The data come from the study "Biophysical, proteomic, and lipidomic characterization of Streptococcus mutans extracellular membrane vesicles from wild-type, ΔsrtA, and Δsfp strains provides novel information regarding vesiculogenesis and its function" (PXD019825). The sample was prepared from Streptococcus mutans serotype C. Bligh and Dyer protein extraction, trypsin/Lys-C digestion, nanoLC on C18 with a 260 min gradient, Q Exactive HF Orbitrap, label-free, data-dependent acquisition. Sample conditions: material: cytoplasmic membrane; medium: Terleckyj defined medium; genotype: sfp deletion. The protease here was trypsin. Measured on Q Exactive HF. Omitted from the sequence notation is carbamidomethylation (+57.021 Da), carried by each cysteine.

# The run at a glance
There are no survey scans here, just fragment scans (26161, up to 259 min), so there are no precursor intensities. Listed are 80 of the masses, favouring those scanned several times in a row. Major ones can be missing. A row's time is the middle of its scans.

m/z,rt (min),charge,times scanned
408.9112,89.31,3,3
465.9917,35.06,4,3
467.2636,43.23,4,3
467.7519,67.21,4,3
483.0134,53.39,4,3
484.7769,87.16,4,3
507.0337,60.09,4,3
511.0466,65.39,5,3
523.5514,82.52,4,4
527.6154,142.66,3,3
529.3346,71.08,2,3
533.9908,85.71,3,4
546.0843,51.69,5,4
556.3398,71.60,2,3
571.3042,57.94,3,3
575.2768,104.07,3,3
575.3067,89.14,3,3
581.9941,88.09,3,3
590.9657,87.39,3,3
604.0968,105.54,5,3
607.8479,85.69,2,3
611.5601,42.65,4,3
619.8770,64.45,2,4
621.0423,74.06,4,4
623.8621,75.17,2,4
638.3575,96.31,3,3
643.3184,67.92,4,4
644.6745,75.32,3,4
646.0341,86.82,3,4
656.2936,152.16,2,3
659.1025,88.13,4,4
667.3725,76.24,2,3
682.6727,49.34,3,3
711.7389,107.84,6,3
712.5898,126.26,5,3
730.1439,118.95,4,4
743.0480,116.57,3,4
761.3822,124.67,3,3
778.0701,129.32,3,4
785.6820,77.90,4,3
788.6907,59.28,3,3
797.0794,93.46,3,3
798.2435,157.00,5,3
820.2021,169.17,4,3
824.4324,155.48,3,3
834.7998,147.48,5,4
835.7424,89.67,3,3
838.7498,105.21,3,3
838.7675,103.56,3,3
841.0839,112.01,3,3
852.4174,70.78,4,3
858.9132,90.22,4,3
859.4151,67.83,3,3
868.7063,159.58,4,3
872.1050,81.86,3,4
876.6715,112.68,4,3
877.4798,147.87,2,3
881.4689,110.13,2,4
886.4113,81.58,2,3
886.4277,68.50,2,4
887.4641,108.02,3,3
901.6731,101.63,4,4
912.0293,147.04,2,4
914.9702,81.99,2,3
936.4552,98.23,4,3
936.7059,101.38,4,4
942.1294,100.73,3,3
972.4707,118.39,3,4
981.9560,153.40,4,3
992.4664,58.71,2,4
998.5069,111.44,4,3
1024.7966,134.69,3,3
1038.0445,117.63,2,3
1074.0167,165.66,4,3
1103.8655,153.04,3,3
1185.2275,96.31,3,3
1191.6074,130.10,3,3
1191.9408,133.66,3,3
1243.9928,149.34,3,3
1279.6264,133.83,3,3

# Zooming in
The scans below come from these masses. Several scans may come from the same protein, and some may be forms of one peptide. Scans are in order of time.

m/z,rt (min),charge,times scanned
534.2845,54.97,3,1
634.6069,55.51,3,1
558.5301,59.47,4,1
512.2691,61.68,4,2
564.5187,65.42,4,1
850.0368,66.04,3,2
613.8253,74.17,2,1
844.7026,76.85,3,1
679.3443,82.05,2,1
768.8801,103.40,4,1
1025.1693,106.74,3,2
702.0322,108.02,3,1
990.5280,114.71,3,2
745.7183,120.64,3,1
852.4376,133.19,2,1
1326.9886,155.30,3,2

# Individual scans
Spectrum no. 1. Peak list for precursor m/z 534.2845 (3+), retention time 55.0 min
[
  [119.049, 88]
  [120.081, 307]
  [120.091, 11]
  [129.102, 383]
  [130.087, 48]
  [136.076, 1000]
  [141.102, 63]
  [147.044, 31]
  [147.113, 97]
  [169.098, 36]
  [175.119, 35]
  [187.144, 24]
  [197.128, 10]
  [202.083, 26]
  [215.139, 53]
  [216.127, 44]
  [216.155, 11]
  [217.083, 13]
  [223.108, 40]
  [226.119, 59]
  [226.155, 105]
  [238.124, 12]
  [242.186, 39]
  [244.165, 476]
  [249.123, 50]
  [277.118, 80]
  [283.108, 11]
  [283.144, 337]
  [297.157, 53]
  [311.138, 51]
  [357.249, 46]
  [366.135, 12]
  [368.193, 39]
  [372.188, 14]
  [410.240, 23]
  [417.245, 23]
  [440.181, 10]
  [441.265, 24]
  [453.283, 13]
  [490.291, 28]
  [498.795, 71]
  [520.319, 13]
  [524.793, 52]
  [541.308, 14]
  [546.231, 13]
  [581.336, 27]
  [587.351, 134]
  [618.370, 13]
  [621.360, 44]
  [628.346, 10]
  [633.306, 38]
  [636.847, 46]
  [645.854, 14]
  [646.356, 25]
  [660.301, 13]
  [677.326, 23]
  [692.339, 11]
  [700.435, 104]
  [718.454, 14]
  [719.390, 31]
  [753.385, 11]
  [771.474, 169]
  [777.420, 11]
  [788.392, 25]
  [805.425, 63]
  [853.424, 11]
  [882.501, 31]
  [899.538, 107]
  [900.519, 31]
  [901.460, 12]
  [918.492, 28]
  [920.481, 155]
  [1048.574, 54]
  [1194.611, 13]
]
Identified fragments: y1 147.11, y2 244.17, y3 357.25, y4 520.32, y5 621.36, y8 920.48, y9 1048.57, y9++ 524.79, y10++ 581.34, y11++ 645.85, y12++ 719.39, b2 311.14, b3 440.18, y1-H2O 129.10, y1-NH3 130.09, y2-H2O 226.16, y11-H2O++ 636.85, a2 283.14, int(LK) 242.19, int(FE-CO) 249.12, int(FE) 277.12, immonium F 120.08, immonium Y 136.08
Peptide: YFELKGNQTYLPK (99%)
From: Glucosyltransferase-S (gtfD, P49331)

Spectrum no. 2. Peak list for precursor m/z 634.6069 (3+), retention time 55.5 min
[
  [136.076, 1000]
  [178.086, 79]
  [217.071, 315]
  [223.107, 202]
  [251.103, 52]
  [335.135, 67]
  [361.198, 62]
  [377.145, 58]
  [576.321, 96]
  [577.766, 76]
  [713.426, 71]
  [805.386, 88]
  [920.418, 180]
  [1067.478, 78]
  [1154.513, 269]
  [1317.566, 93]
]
Identified fragments: y2 361.20, y4 576.32, y6 805.39, y7 920.42, y8 1067.48, y9 1154.51, y9++ 577.77, y10 1317.57, b2 251.10, a2 223.11, int(NGY) 335.14, int(FDN) 377.15, immonium Y 136.08
Peptide: YSNGYYSFDNDSKWR (99%)
From: Glucosyltransferase-S (gtfD, P49331)

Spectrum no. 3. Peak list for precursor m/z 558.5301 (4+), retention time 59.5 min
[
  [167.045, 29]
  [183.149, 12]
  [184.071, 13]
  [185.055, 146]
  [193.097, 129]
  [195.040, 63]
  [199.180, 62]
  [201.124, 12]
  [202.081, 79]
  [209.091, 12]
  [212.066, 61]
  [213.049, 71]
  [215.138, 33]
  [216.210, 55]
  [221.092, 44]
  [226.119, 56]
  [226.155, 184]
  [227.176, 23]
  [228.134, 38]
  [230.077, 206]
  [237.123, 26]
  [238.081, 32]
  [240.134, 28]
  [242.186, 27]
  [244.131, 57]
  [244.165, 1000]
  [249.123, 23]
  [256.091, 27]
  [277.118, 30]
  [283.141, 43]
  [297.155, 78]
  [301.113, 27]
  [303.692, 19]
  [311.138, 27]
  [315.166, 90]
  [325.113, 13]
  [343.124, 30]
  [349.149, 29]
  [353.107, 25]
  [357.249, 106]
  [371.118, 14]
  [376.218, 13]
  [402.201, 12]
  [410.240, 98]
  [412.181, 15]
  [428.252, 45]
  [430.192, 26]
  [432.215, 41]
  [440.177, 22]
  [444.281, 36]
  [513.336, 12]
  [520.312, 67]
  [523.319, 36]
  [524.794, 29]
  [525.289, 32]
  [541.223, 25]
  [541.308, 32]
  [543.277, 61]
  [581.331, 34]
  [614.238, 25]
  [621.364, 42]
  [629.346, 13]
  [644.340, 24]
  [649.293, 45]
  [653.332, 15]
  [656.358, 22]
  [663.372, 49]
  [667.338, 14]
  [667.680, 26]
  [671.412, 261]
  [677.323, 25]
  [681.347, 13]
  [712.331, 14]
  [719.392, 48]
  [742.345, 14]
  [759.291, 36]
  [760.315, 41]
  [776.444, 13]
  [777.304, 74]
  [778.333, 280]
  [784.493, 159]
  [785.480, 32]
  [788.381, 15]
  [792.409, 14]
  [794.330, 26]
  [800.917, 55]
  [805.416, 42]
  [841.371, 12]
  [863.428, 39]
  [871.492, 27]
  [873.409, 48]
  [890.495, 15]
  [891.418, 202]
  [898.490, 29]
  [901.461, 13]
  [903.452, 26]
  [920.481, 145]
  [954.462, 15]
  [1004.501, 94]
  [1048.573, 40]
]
Compared with scan 1, the neutral mass is about 630.26 Da heavier. The peaks in common include that scan's y3, y4, y5, y8, y9, y9++, y10++ and y12++.
Identified fragments: y2 244.17, y3 357.25, y4 520.31, y5 621.36, y8 920.48, y9 1048.57, y9++ 524.79, y10++ 581.33, y12++ 719.39, y13++ 800.92, y16+++ 644.34, b2 230.08, b3 301.11, b7 794.33, y2-H2O 226.16, y8-NH3 903.45, y13-NH3++ 792.41, b2-H2O 212.07, b2-NH3 213.05, b4-NH3 371.12, b6-NH3 614.24, b7-NH3 777.30, a2 202.08, int(ELKG) 428.25, int(YFE) 440.18
Peptide: DNASDKYFELKGNQTYLPK (99%)
From: Glucosyltransferase-S (gtfD, P49331)
Likely co-fragmented peptide: GYQKGDEILINSIPK/3 at m/z 558.97, with b2 221.09, b3 349.15, y4 444.28, b6 649.29, y6 671.41, b7 778.33, y7 784.49, b8 891.42, b9 1004.50

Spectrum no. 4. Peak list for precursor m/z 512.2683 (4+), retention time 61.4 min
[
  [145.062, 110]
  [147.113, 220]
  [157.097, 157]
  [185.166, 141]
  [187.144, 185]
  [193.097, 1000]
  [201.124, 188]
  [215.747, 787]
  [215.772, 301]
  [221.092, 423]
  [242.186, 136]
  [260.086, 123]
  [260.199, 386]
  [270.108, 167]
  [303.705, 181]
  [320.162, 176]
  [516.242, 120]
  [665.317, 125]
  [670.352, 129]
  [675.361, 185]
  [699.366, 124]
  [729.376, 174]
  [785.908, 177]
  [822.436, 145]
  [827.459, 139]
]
Identified fragments: y1 147.11, y2 260.20, y5 699.37, y6 827.46, y11++ 665.32, y12++ 729.38, y13++ 785.91, b2 157.10, y2-H2O 242.19, int(VGY) 320.16
Peptide: GVGYVLKDNASDKYFELK (90%)
From: Glucosyltransferase-S (gtfD, P49331)

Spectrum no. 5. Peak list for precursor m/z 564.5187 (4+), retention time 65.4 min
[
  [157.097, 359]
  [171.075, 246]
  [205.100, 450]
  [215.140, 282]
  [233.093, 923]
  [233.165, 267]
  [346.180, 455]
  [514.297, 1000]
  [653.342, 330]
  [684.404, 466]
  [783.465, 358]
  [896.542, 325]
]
Identified fragments: y3 346.18, y6 653.34
Peptide: ESFLENADGSKNYFGHLGNR (60%)
From: Glucosyltransferase-S (gtfD, P49331), if the peptide is right

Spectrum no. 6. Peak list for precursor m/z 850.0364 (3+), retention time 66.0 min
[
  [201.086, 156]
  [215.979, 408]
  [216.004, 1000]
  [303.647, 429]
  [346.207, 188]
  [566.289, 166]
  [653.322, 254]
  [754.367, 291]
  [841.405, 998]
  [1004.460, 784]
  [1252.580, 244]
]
Identified fragments: y3 346.21, y5 566.29, y6 653.32, y7 754.37, y8 841.41, y9 1004.46, y11 1252.58, b2 201.09
Peptide: EASTGFVNDGNGM[Oxidation]TFYSTSGYQAK (90%)
From: Glucosyltransferase-S (gtfD, P49331)

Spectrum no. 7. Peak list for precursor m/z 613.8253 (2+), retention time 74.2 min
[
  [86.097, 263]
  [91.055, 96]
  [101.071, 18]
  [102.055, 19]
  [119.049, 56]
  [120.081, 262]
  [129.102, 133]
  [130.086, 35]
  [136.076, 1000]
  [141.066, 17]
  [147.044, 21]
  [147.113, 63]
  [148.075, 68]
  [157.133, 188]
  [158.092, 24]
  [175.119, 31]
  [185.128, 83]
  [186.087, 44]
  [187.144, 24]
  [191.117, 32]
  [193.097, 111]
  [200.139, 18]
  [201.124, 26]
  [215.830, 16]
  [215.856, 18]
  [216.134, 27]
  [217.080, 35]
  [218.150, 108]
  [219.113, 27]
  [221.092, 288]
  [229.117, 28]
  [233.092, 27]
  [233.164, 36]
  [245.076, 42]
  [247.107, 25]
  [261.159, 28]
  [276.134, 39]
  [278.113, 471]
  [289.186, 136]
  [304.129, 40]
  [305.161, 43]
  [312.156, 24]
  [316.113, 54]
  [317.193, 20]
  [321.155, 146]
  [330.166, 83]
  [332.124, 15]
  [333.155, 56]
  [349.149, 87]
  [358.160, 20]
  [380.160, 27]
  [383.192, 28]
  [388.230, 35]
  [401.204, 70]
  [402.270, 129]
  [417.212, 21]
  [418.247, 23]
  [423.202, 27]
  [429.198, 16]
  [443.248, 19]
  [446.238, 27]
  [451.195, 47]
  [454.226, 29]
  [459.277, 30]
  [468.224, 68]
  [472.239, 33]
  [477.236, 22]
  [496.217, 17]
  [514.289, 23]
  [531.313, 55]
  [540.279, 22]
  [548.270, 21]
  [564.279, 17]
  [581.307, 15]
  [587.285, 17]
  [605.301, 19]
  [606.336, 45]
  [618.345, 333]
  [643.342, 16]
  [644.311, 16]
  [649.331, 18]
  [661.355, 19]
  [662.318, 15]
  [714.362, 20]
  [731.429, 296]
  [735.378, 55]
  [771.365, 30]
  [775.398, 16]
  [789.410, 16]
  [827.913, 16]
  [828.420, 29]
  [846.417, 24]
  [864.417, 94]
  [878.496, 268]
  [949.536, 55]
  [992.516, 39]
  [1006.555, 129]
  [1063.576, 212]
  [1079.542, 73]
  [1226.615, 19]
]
Identified fragments: y1 147.11, y2 218.15, y3 289.19, y4 402.27, y5 531.31, y6 618.35, y7 731.43, y8 878.50, y9 949.54, y10 1006.56, y11 1063.58, b2 221.09, b3 278.11, b4 349.15, b5 496.22, y1-H2O 129.10, y1-NH3 130.09, y2-H2O 200.14, y2-NH3 201.12, y5-NH3 514.29, a2 193.10, a4 321.16, a5 468.22, int(GGA) 186.09, int(AF-CO) 191.12, int(SE) 217.08, int(AF) 219.11, int(FL-CO) 233.16, int(FL) 261.16, int(GAF) 276.13, int(LSE-H2O) 312.16, int(LSE) 330.17, int(GGAF) 333.16, int(SELA) 401.20, int(LSEL) 443.25, int(FLSE) 477.24, immonium L/I 86.10, immonium E 102.06, immonium F 120.08, immonium Y 136.08
Peptide: YGGAFLSELAAK (99%)
From: Glucosyltransferase-S (gtfD, P49331)
Likely co-fragmented peptide: AIIDEAFSKEEFAAAAR/3 at m/z 613.65, with y1 175.12, b2 185.13, y3 317.19, y4 388.23, y6 606.34, y7 735.38, y8 864.42, y9 992.52, y10 1079.54, y11 1226.62

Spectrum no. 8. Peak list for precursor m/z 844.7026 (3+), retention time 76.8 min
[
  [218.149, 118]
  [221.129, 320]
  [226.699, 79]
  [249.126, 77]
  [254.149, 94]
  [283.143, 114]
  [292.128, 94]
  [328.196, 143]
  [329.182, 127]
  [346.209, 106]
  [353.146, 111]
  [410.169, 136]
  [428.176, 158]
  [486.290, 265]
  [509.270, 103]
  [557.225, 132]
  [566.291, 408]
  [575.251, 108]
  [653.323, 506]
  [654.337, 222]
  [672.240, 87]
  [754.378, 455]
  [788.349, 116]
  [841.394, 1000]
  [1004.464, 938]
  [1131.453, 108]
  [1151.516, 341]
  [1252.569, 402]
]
Against scan 6, this peptide measures about 16.00 Da lighter. The peaks in common include scan 6's y3, y5, y6, y7, y8, y9 and y11.
Identified fragments: y2 218.15, y3 346.21, y4 509.27, y5 566.29, y6 653.32, y7 754.38, y8 841.39, y9 1004.46, y10 1151.52, y11 1252.57, y3-H2O 328.20, y3-NH3 329.18, b5-H2O 428.18, b6-H2O 575.25, b8-H2O 788.35, b12-H2O 1131.45, int(YQ) 292.13
Peptide: EASTGFVNDGNGMTFYSTSGYQAK (90%)
From: Glucosyltransferase-S (gtfD, P49331)

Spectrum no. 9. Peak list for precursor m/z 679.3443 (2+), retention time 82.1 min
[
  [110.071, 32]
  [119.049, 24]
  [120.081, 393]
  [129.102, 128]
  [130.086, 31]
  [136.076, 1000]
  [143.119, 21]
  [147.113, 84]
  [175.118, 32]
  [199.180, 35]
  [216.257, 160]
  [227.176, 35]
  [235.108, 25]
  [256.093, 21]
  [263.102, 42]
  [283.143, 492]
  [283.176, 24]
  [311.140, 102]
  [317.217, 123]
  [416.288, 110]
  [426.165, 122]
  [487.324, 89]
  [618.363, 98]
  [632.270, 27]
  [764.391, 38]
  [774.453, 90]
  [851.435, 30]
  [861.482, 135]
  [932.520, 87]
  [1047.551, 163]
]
Identified fragments: y1 147.11, y3 317.22, y4 416.29, y5 487.32, y6 618.36, y8 774.45, y9 861.48, y10 932.52, y11 1047.55, b2 311.14, b3 426.17, y1-H2O 129.10, y1-NH3 130.09, a2 283.14, int(FD-CO) 235.11, int(FD) 263.10, immonium F 120.08, immonium Y 136.08
Peptide: YFDASGVMAVGLK (99%)
From: Glucosyltransferase-S (gtfD, P49331)

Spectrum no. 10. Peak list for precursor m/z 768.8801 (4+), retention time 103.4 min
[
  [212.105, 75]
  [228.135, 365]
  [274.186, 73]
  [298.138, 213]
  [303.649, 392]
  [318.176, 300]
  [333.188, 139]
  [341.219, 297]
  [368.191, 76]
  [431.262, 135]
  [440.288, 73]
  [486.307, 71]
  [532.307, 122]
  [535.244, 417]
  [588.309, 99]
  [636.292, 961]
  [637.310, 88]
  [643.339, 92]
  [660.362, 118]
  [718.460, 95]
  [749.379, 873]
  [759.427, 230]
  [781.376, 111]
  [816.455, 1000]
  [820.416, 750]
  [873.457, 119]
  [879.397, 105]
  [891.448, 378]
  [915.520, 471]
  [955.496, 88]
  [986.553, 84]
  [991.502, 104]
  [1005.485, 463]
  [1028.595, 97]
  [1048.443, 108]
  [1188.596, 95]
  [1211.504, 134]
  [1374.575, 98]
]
Identified fragments: y3 318.18, y4 431.26, y5 532.31, y6 660.36, y7 759.43, y8 816.46, y9 915.52, y10 1028.60, b9 1048.44, b10 1211.50, b11 1374.58, y6-NH3 643.34, int(ALVG) 341.22
Peptide: FANDKNGDWYYLNSDGIALVGVQTINGK (90%)
From: Glucosyltransferase-S (gtfD, P49331)
Likely co-fragmented peptide: MKLISWNIDSLNAALTSDSAR/3 at m/z 769.39, with y3 333.19, b4 486.31, y5 535.24, y6 636.29, y7 749.38, y8 820.42, b7 873.46, y9 891.45, y10 1005.49, b10 1188.60

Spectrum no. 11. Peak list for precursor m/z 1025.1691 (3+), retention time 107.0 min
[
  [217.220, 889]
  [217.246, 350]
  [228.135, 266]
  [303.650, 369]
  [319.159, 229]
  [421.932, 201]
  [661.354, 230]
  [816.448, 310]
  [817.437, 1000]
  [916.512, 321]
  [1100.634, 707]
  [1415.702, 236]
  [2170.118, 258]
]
Against scan 10, this peptide measures about 0.99 Da heavier. Moved by the same mass: that scan's y6 to 661.35, y8 to 817.44, y9 to 916.51.
Identified fragments: y3 319.16, y6 661.35, y8 817.44, y9 916.51, y11 1100.63, int(LN) 228.14
Peptide: FANDKNGDWYYLNSDGIALVGVQTIN[Deamidated]GK (55%)
From: Glucosyltransferase-S (gtfD, P49331), if the peptide is right

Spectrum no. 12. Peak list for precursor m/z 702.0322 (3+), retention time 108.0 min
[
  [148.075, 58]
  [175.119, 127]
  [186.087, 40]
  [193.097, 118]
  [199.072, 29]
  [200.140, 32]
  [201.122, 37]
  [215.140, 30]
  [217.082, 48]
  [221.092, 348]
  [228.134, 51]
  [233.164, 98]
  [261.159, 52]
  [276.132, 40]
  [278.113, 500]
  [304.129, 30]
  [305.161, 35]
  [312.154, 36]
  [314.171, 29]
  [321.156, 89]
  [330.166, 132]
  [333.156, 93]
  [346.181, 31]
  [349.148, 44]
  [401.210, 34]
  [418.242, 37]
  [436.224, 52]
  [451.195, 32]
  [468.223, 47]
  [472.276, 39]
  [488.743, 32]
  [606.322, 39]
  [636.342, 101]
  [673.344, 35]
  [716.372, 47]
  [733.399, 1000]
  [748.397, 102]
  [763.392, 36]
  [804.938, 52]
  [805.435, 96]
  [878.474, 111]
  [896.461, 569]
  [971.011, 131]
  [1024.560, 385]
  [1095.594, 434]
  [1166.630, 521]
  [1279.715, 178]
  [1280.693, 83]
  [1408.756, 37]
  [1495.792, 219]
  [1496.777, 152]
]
Against scan 7, this peptide measures about 877.44 Da heavier. Shared peaks include scan 7's b2, b3 and b4. Shifted by that mass: that scan's y1 to 1024.56 (y8 here), y2 to 1095.59 (y9 here), y3 to 1166.63 (y10 here), y4 to 1279.72 (y11 here), y5 to 1408.76 (y12 here).
Identified fragments: y1 175.12, y5 636.34, y6 733.40, y7 896.46, y8 1024.56, y9 1095.59, y10 1166.63, y11 1279.72, y12 1408.76, y13 1495.79, y13++ 748.40, y14++ 804.94, y15++ 878.47, y18++ 971.01, b2 221.09, b3 278.11, b4 349.15, y6-NH3 716.37, a2 193.10, a4 321.16, int(GGA) 186.09, int(SE-H2O) 199.07, int(AK) 200.14, int(LS) 201.12, int(SE) 217.08, int(FL-CO) 233.16, int(FL) 261.16, int(GAF) 276.13, int(LSE-H2O) 312.15, int(ELA) 314.17, int(LSE) 330.17, int(GGAF) 333.16, y14++ isotope 805.44
Peptide: YGGAFLSELAAKYPSIFNR (99%)
From: Glucosyltransferase-S (gtfD, P49331)

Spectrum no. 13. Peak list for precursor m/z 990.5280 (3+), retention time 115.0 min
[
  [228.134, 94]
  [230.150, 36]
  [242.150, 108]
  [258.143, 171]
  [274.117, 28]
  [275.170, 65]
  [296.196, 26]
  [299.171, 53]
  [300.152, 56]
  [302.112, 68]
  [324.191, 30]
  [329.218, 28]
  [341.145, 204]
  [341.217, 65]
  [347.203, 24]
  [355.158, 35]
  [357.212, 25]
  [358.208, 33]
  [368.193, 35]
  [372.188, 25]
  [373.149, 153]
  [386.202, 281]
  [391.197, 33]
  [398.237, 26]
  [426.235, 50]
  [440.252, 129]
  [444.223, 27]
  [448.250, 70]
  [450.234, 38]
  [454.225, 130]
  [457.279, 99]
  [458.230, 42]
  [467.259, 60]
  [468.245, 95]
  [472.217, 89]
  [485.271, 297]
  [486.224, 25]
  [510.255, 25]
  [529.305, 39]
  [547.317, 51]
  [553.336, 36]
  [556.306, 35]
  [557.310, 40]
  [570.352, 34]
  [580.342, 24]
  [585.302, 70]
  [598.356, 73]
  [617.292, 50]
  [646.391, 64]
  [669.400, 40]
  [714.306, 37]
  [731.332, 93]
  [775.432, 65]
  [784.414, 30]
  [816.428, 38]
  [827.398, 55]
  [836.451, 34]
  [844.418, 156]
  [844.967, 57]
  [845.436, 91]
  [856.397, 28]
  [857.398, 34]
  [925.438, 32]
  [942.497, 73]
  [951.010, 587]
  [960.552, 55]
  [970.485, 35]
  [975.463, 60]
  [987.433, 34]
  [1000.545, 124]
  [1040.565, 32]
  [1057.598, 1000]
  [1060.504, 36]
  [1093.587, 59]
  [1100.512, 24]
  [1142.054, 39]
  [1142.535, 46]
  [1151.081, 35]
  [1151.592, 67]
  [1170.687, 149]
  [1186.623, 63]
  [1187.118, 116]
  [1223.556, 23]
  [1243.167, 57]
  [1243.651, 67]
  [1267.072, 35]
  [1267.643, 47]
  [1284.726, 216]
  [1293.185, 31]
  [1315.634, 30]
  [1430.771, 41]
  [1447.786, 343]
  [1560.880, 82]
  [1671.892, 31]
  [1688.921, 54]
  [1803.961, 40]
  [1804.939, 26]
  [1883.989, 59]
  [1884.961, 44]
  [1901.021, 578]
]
Identified fragments: y3 347.20, y4 448.25, y5 547.32, y6 646.39, y7 775.43, y9 960.55, y10 1057.60, y10++ 529.31, y11 1170.69, y12 1284.73, y13 1447.79, y14 1560.88, y15 1688.92, y15++ 844.97, y16 1803.96, y17 1901.02, y17++ 951.01, y18++ 1000.55, y19++ 1093.59, y20++ 1151.08, y21++ 1186.62, y22++ 1243.17, b3 258.14, b4 386.20, b5 485.27, b6 598.36, b7 669.40, b8 784.41, b9 970.49, y10-NH3 1040.57, y13-NH3 1430.77, y15-NH3 1671.89, y15-NH3++ 836.45, y17-NH3 1883.99, y17-NH3++ 942.50, b4-H2O 368.19, b5-H2O 467.26, b5-NH3 468.25, b6-H2O 580.34, a3 230.15, a4 358.21, a5 457.28, int(QV) 228.13, int(IQ) 242.15, int(DW-CO) 274.12, int(GIQ) 299.17, int(DW) 302.11, int(PDQ) 341.15, int(IQV) 341.22, int(KEV) 357.21, int(ADW) 373.15, int(IYN) 391.20, int(GIQV) 398.24, int(ADWV) 472.22, int(PDQIY) 617.29, int(PDQIYN) 731.33, y20++ isotope 1151.59, y21++ isotope 1187.12
Peptide: SGIQVIADWVPDQIYNLPGKEVVTATR (99%)
From: Glucosyltransferase-S (gtfD, P49331)

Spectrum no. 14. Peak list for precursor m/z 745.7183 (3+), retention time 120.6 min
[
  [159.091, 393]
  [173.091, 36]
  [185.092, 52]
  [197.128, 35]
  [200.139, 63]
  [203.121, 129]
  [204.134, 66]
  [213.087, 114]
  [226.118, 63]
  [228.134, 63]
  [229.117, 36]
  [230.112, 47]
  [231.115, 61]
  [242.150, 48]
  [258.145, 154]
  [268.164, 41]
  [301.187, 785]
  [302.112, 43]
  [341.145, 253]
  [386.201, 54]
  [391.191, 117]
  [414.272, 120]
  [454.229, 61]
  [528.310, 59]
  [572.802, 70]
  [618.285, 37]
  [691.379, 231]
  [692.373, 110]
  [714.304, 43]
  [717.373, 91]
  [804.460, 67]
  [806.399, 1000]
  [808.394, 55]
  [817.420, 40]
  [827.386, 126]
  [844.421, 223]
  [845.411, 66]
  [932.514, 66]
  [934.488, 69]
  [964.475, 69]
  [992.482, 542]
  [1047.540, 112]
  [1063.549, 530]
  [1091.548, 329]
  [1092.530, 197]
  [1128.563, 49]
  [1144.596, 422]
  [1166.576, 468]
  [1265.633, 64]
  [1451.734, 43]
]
Identified fragments: y2 204.13, y3 301.19, y4 414.27, y5 528.31, y6 691.38, y7 804.46, y8 932.51, y9 1047.54, y10 1144.60, y10++ 572.80, b3 258.15, b4 386.20, b8 806.40, b9 992.48, b10 1091.55, a10 1063.55, int(PD-CO) 185.09, int(VP) 197.13, int(QV-CO) 200.14, int(PD) 213.09, int(QV) 228.13, int(IQ) 242.15, int(LPG) 268.16, int(PDQ) 341.15, int(PDQI) 454.23, immonium W 159.09
Peptide: SGIQVIADWVPDQIYNLPGK, carrying a sodium ion in place of a proton (+21.982 Da) at an undetermined site (90%)
From: Glucosyltransferase-S (gtfD, P49331)

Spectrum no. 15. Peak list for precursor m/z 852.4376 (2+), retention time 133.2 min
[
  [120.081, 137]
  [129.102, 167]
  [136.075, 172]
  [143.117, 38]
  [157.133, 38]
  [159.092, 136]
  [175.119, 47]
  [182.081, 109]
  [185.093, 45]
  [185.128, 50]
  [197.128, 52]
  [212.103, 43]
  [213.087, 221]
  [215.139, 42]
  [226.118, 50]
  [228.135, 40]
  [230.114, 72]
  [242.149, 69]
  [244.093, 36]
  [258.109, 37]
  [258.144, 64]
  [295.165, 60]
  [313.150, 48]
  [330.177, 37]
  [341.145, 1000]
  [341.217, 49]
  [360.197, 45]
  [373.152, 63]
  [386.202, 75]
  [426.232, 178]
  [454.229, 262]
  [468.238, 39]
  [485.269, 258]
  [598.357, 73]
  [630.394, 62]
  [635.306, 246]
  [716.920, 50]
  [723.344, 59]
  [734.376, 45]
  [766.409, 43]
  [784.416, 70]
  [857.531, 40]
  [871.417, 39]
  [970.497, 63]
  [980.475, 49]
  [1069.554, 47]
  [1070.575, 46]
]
Compared with scan 13, this peptide measures about 1265.70 Da lighter. Shared peaks include that scan's b3, b4, b5, b6, b8 and b9. Shifted by that mass: scan 13's y13 to 182.08 (y1 here), y17 to 635.31 (y5 here).
Identified fragments: y1 182.08, y2 295.17, y5 635.31, y6 734.38, b3 258.14, b4 386.20, b5 485.27, b6 598.36, b8 784.42, b9 970.50, b10 1069.55, b5-NH3 468.24, b8-H2O 766.41, int(PDQ) 341.15, int(IQV) 341.22, int(ADW) 373.15, int(PDQI) 454.23, immonium Y 136.08, immonium W 159.09
Peptide: SGIQVIADWVPDQIY (99%)
From: Glucosyltransferase-S (gtfD, P49331)

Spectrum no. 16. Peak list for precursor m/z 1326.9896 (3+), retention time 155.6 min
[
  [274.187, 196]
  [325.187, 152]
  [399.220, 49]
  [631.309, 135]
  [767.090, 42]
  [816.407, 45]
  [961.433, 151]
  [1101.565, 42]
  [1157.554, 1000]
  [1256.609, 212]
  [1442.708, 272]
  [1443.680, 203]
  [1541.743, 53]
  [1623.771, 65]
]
Identified fragments: y2 274.19, y5 631.31, y9 961.43, y11 1157.55, y12 1256.61, y13 1442.71, y14 1541.74, b4 399.22, int(LNP) 325.19
Peptide: GELVFDASDIQGYLNPQVSGYLAVWVPVGASDNQDVR (60%)
From: Glucosyltransferase-S (gtfD, P49331), if the peptide is right

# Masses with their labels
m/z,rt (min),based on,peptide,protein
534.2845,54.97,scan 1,YFELKGNQTYLPK,gtfD
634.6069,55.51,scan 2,YSNGYYSFDNDSKWR,gtfD
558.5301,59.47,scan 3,DNASDKYFELKGNQTYLPK,gtfD
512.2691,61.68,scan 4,GVGYVLKDNASDKYFELK,gtfD
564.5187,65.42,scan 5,ESFLENADGSKNYFGHLGNR (uncertain),"gtfD, if the peptide is right"
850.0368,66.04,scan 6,EASTGFVNDGNGM[Oxidation]TFYSTSGYQAK,gtfD
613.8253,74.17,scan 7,YGGAFLSELAAK,gtfD
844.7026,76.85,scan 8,EASTGFVNDGNGMTFYSTSGYQAK,gtfD
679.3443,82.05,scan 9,YFDASGVMAVGLK,gtfD
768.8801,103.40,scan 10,FANDKNGDWYYLNSDGIALVGVQTINGK,gtfD
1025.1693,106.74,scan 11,FANDKNGDWYYLNSDGIALVGVQTIN[Deamidated]GK (uncertain),"gtfD, if the peptide is right"
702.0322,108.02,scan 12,YGGAFLSELAAKYPSIFNR,gtfD
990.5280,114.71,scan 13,SGIQVIADWVPDQIYNLPGKEVVTATR,gtfD
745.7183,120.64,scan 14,SGIQVIADWVPDQIYNLPGK with a sodium ion in place of a proton (+21.982 Da) (unlocalised),gtfD
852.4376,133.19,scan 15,SGIQVIADWVPDQIY,gtfD
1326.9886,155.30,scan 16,GELVFDASDIQGYLNPQVSGYLAVWVPVGASDNQDVR (uncertain),"gtfD, if the peptide is right"

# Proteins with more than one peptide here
- Scans 1, 2, 3, 4, 6, 7, 8, 9, 10, 12, 13, 14 and 15: 12 peptides of Glucosyltransferase-S (gtfD, P49331). These scans cover residues 953-979, 1012-1030, 1062-1087, 1093-1116, 1179-1206 and 1249-1276 of its 1462 residues. Scans 5, 11 and 16 may belong here too.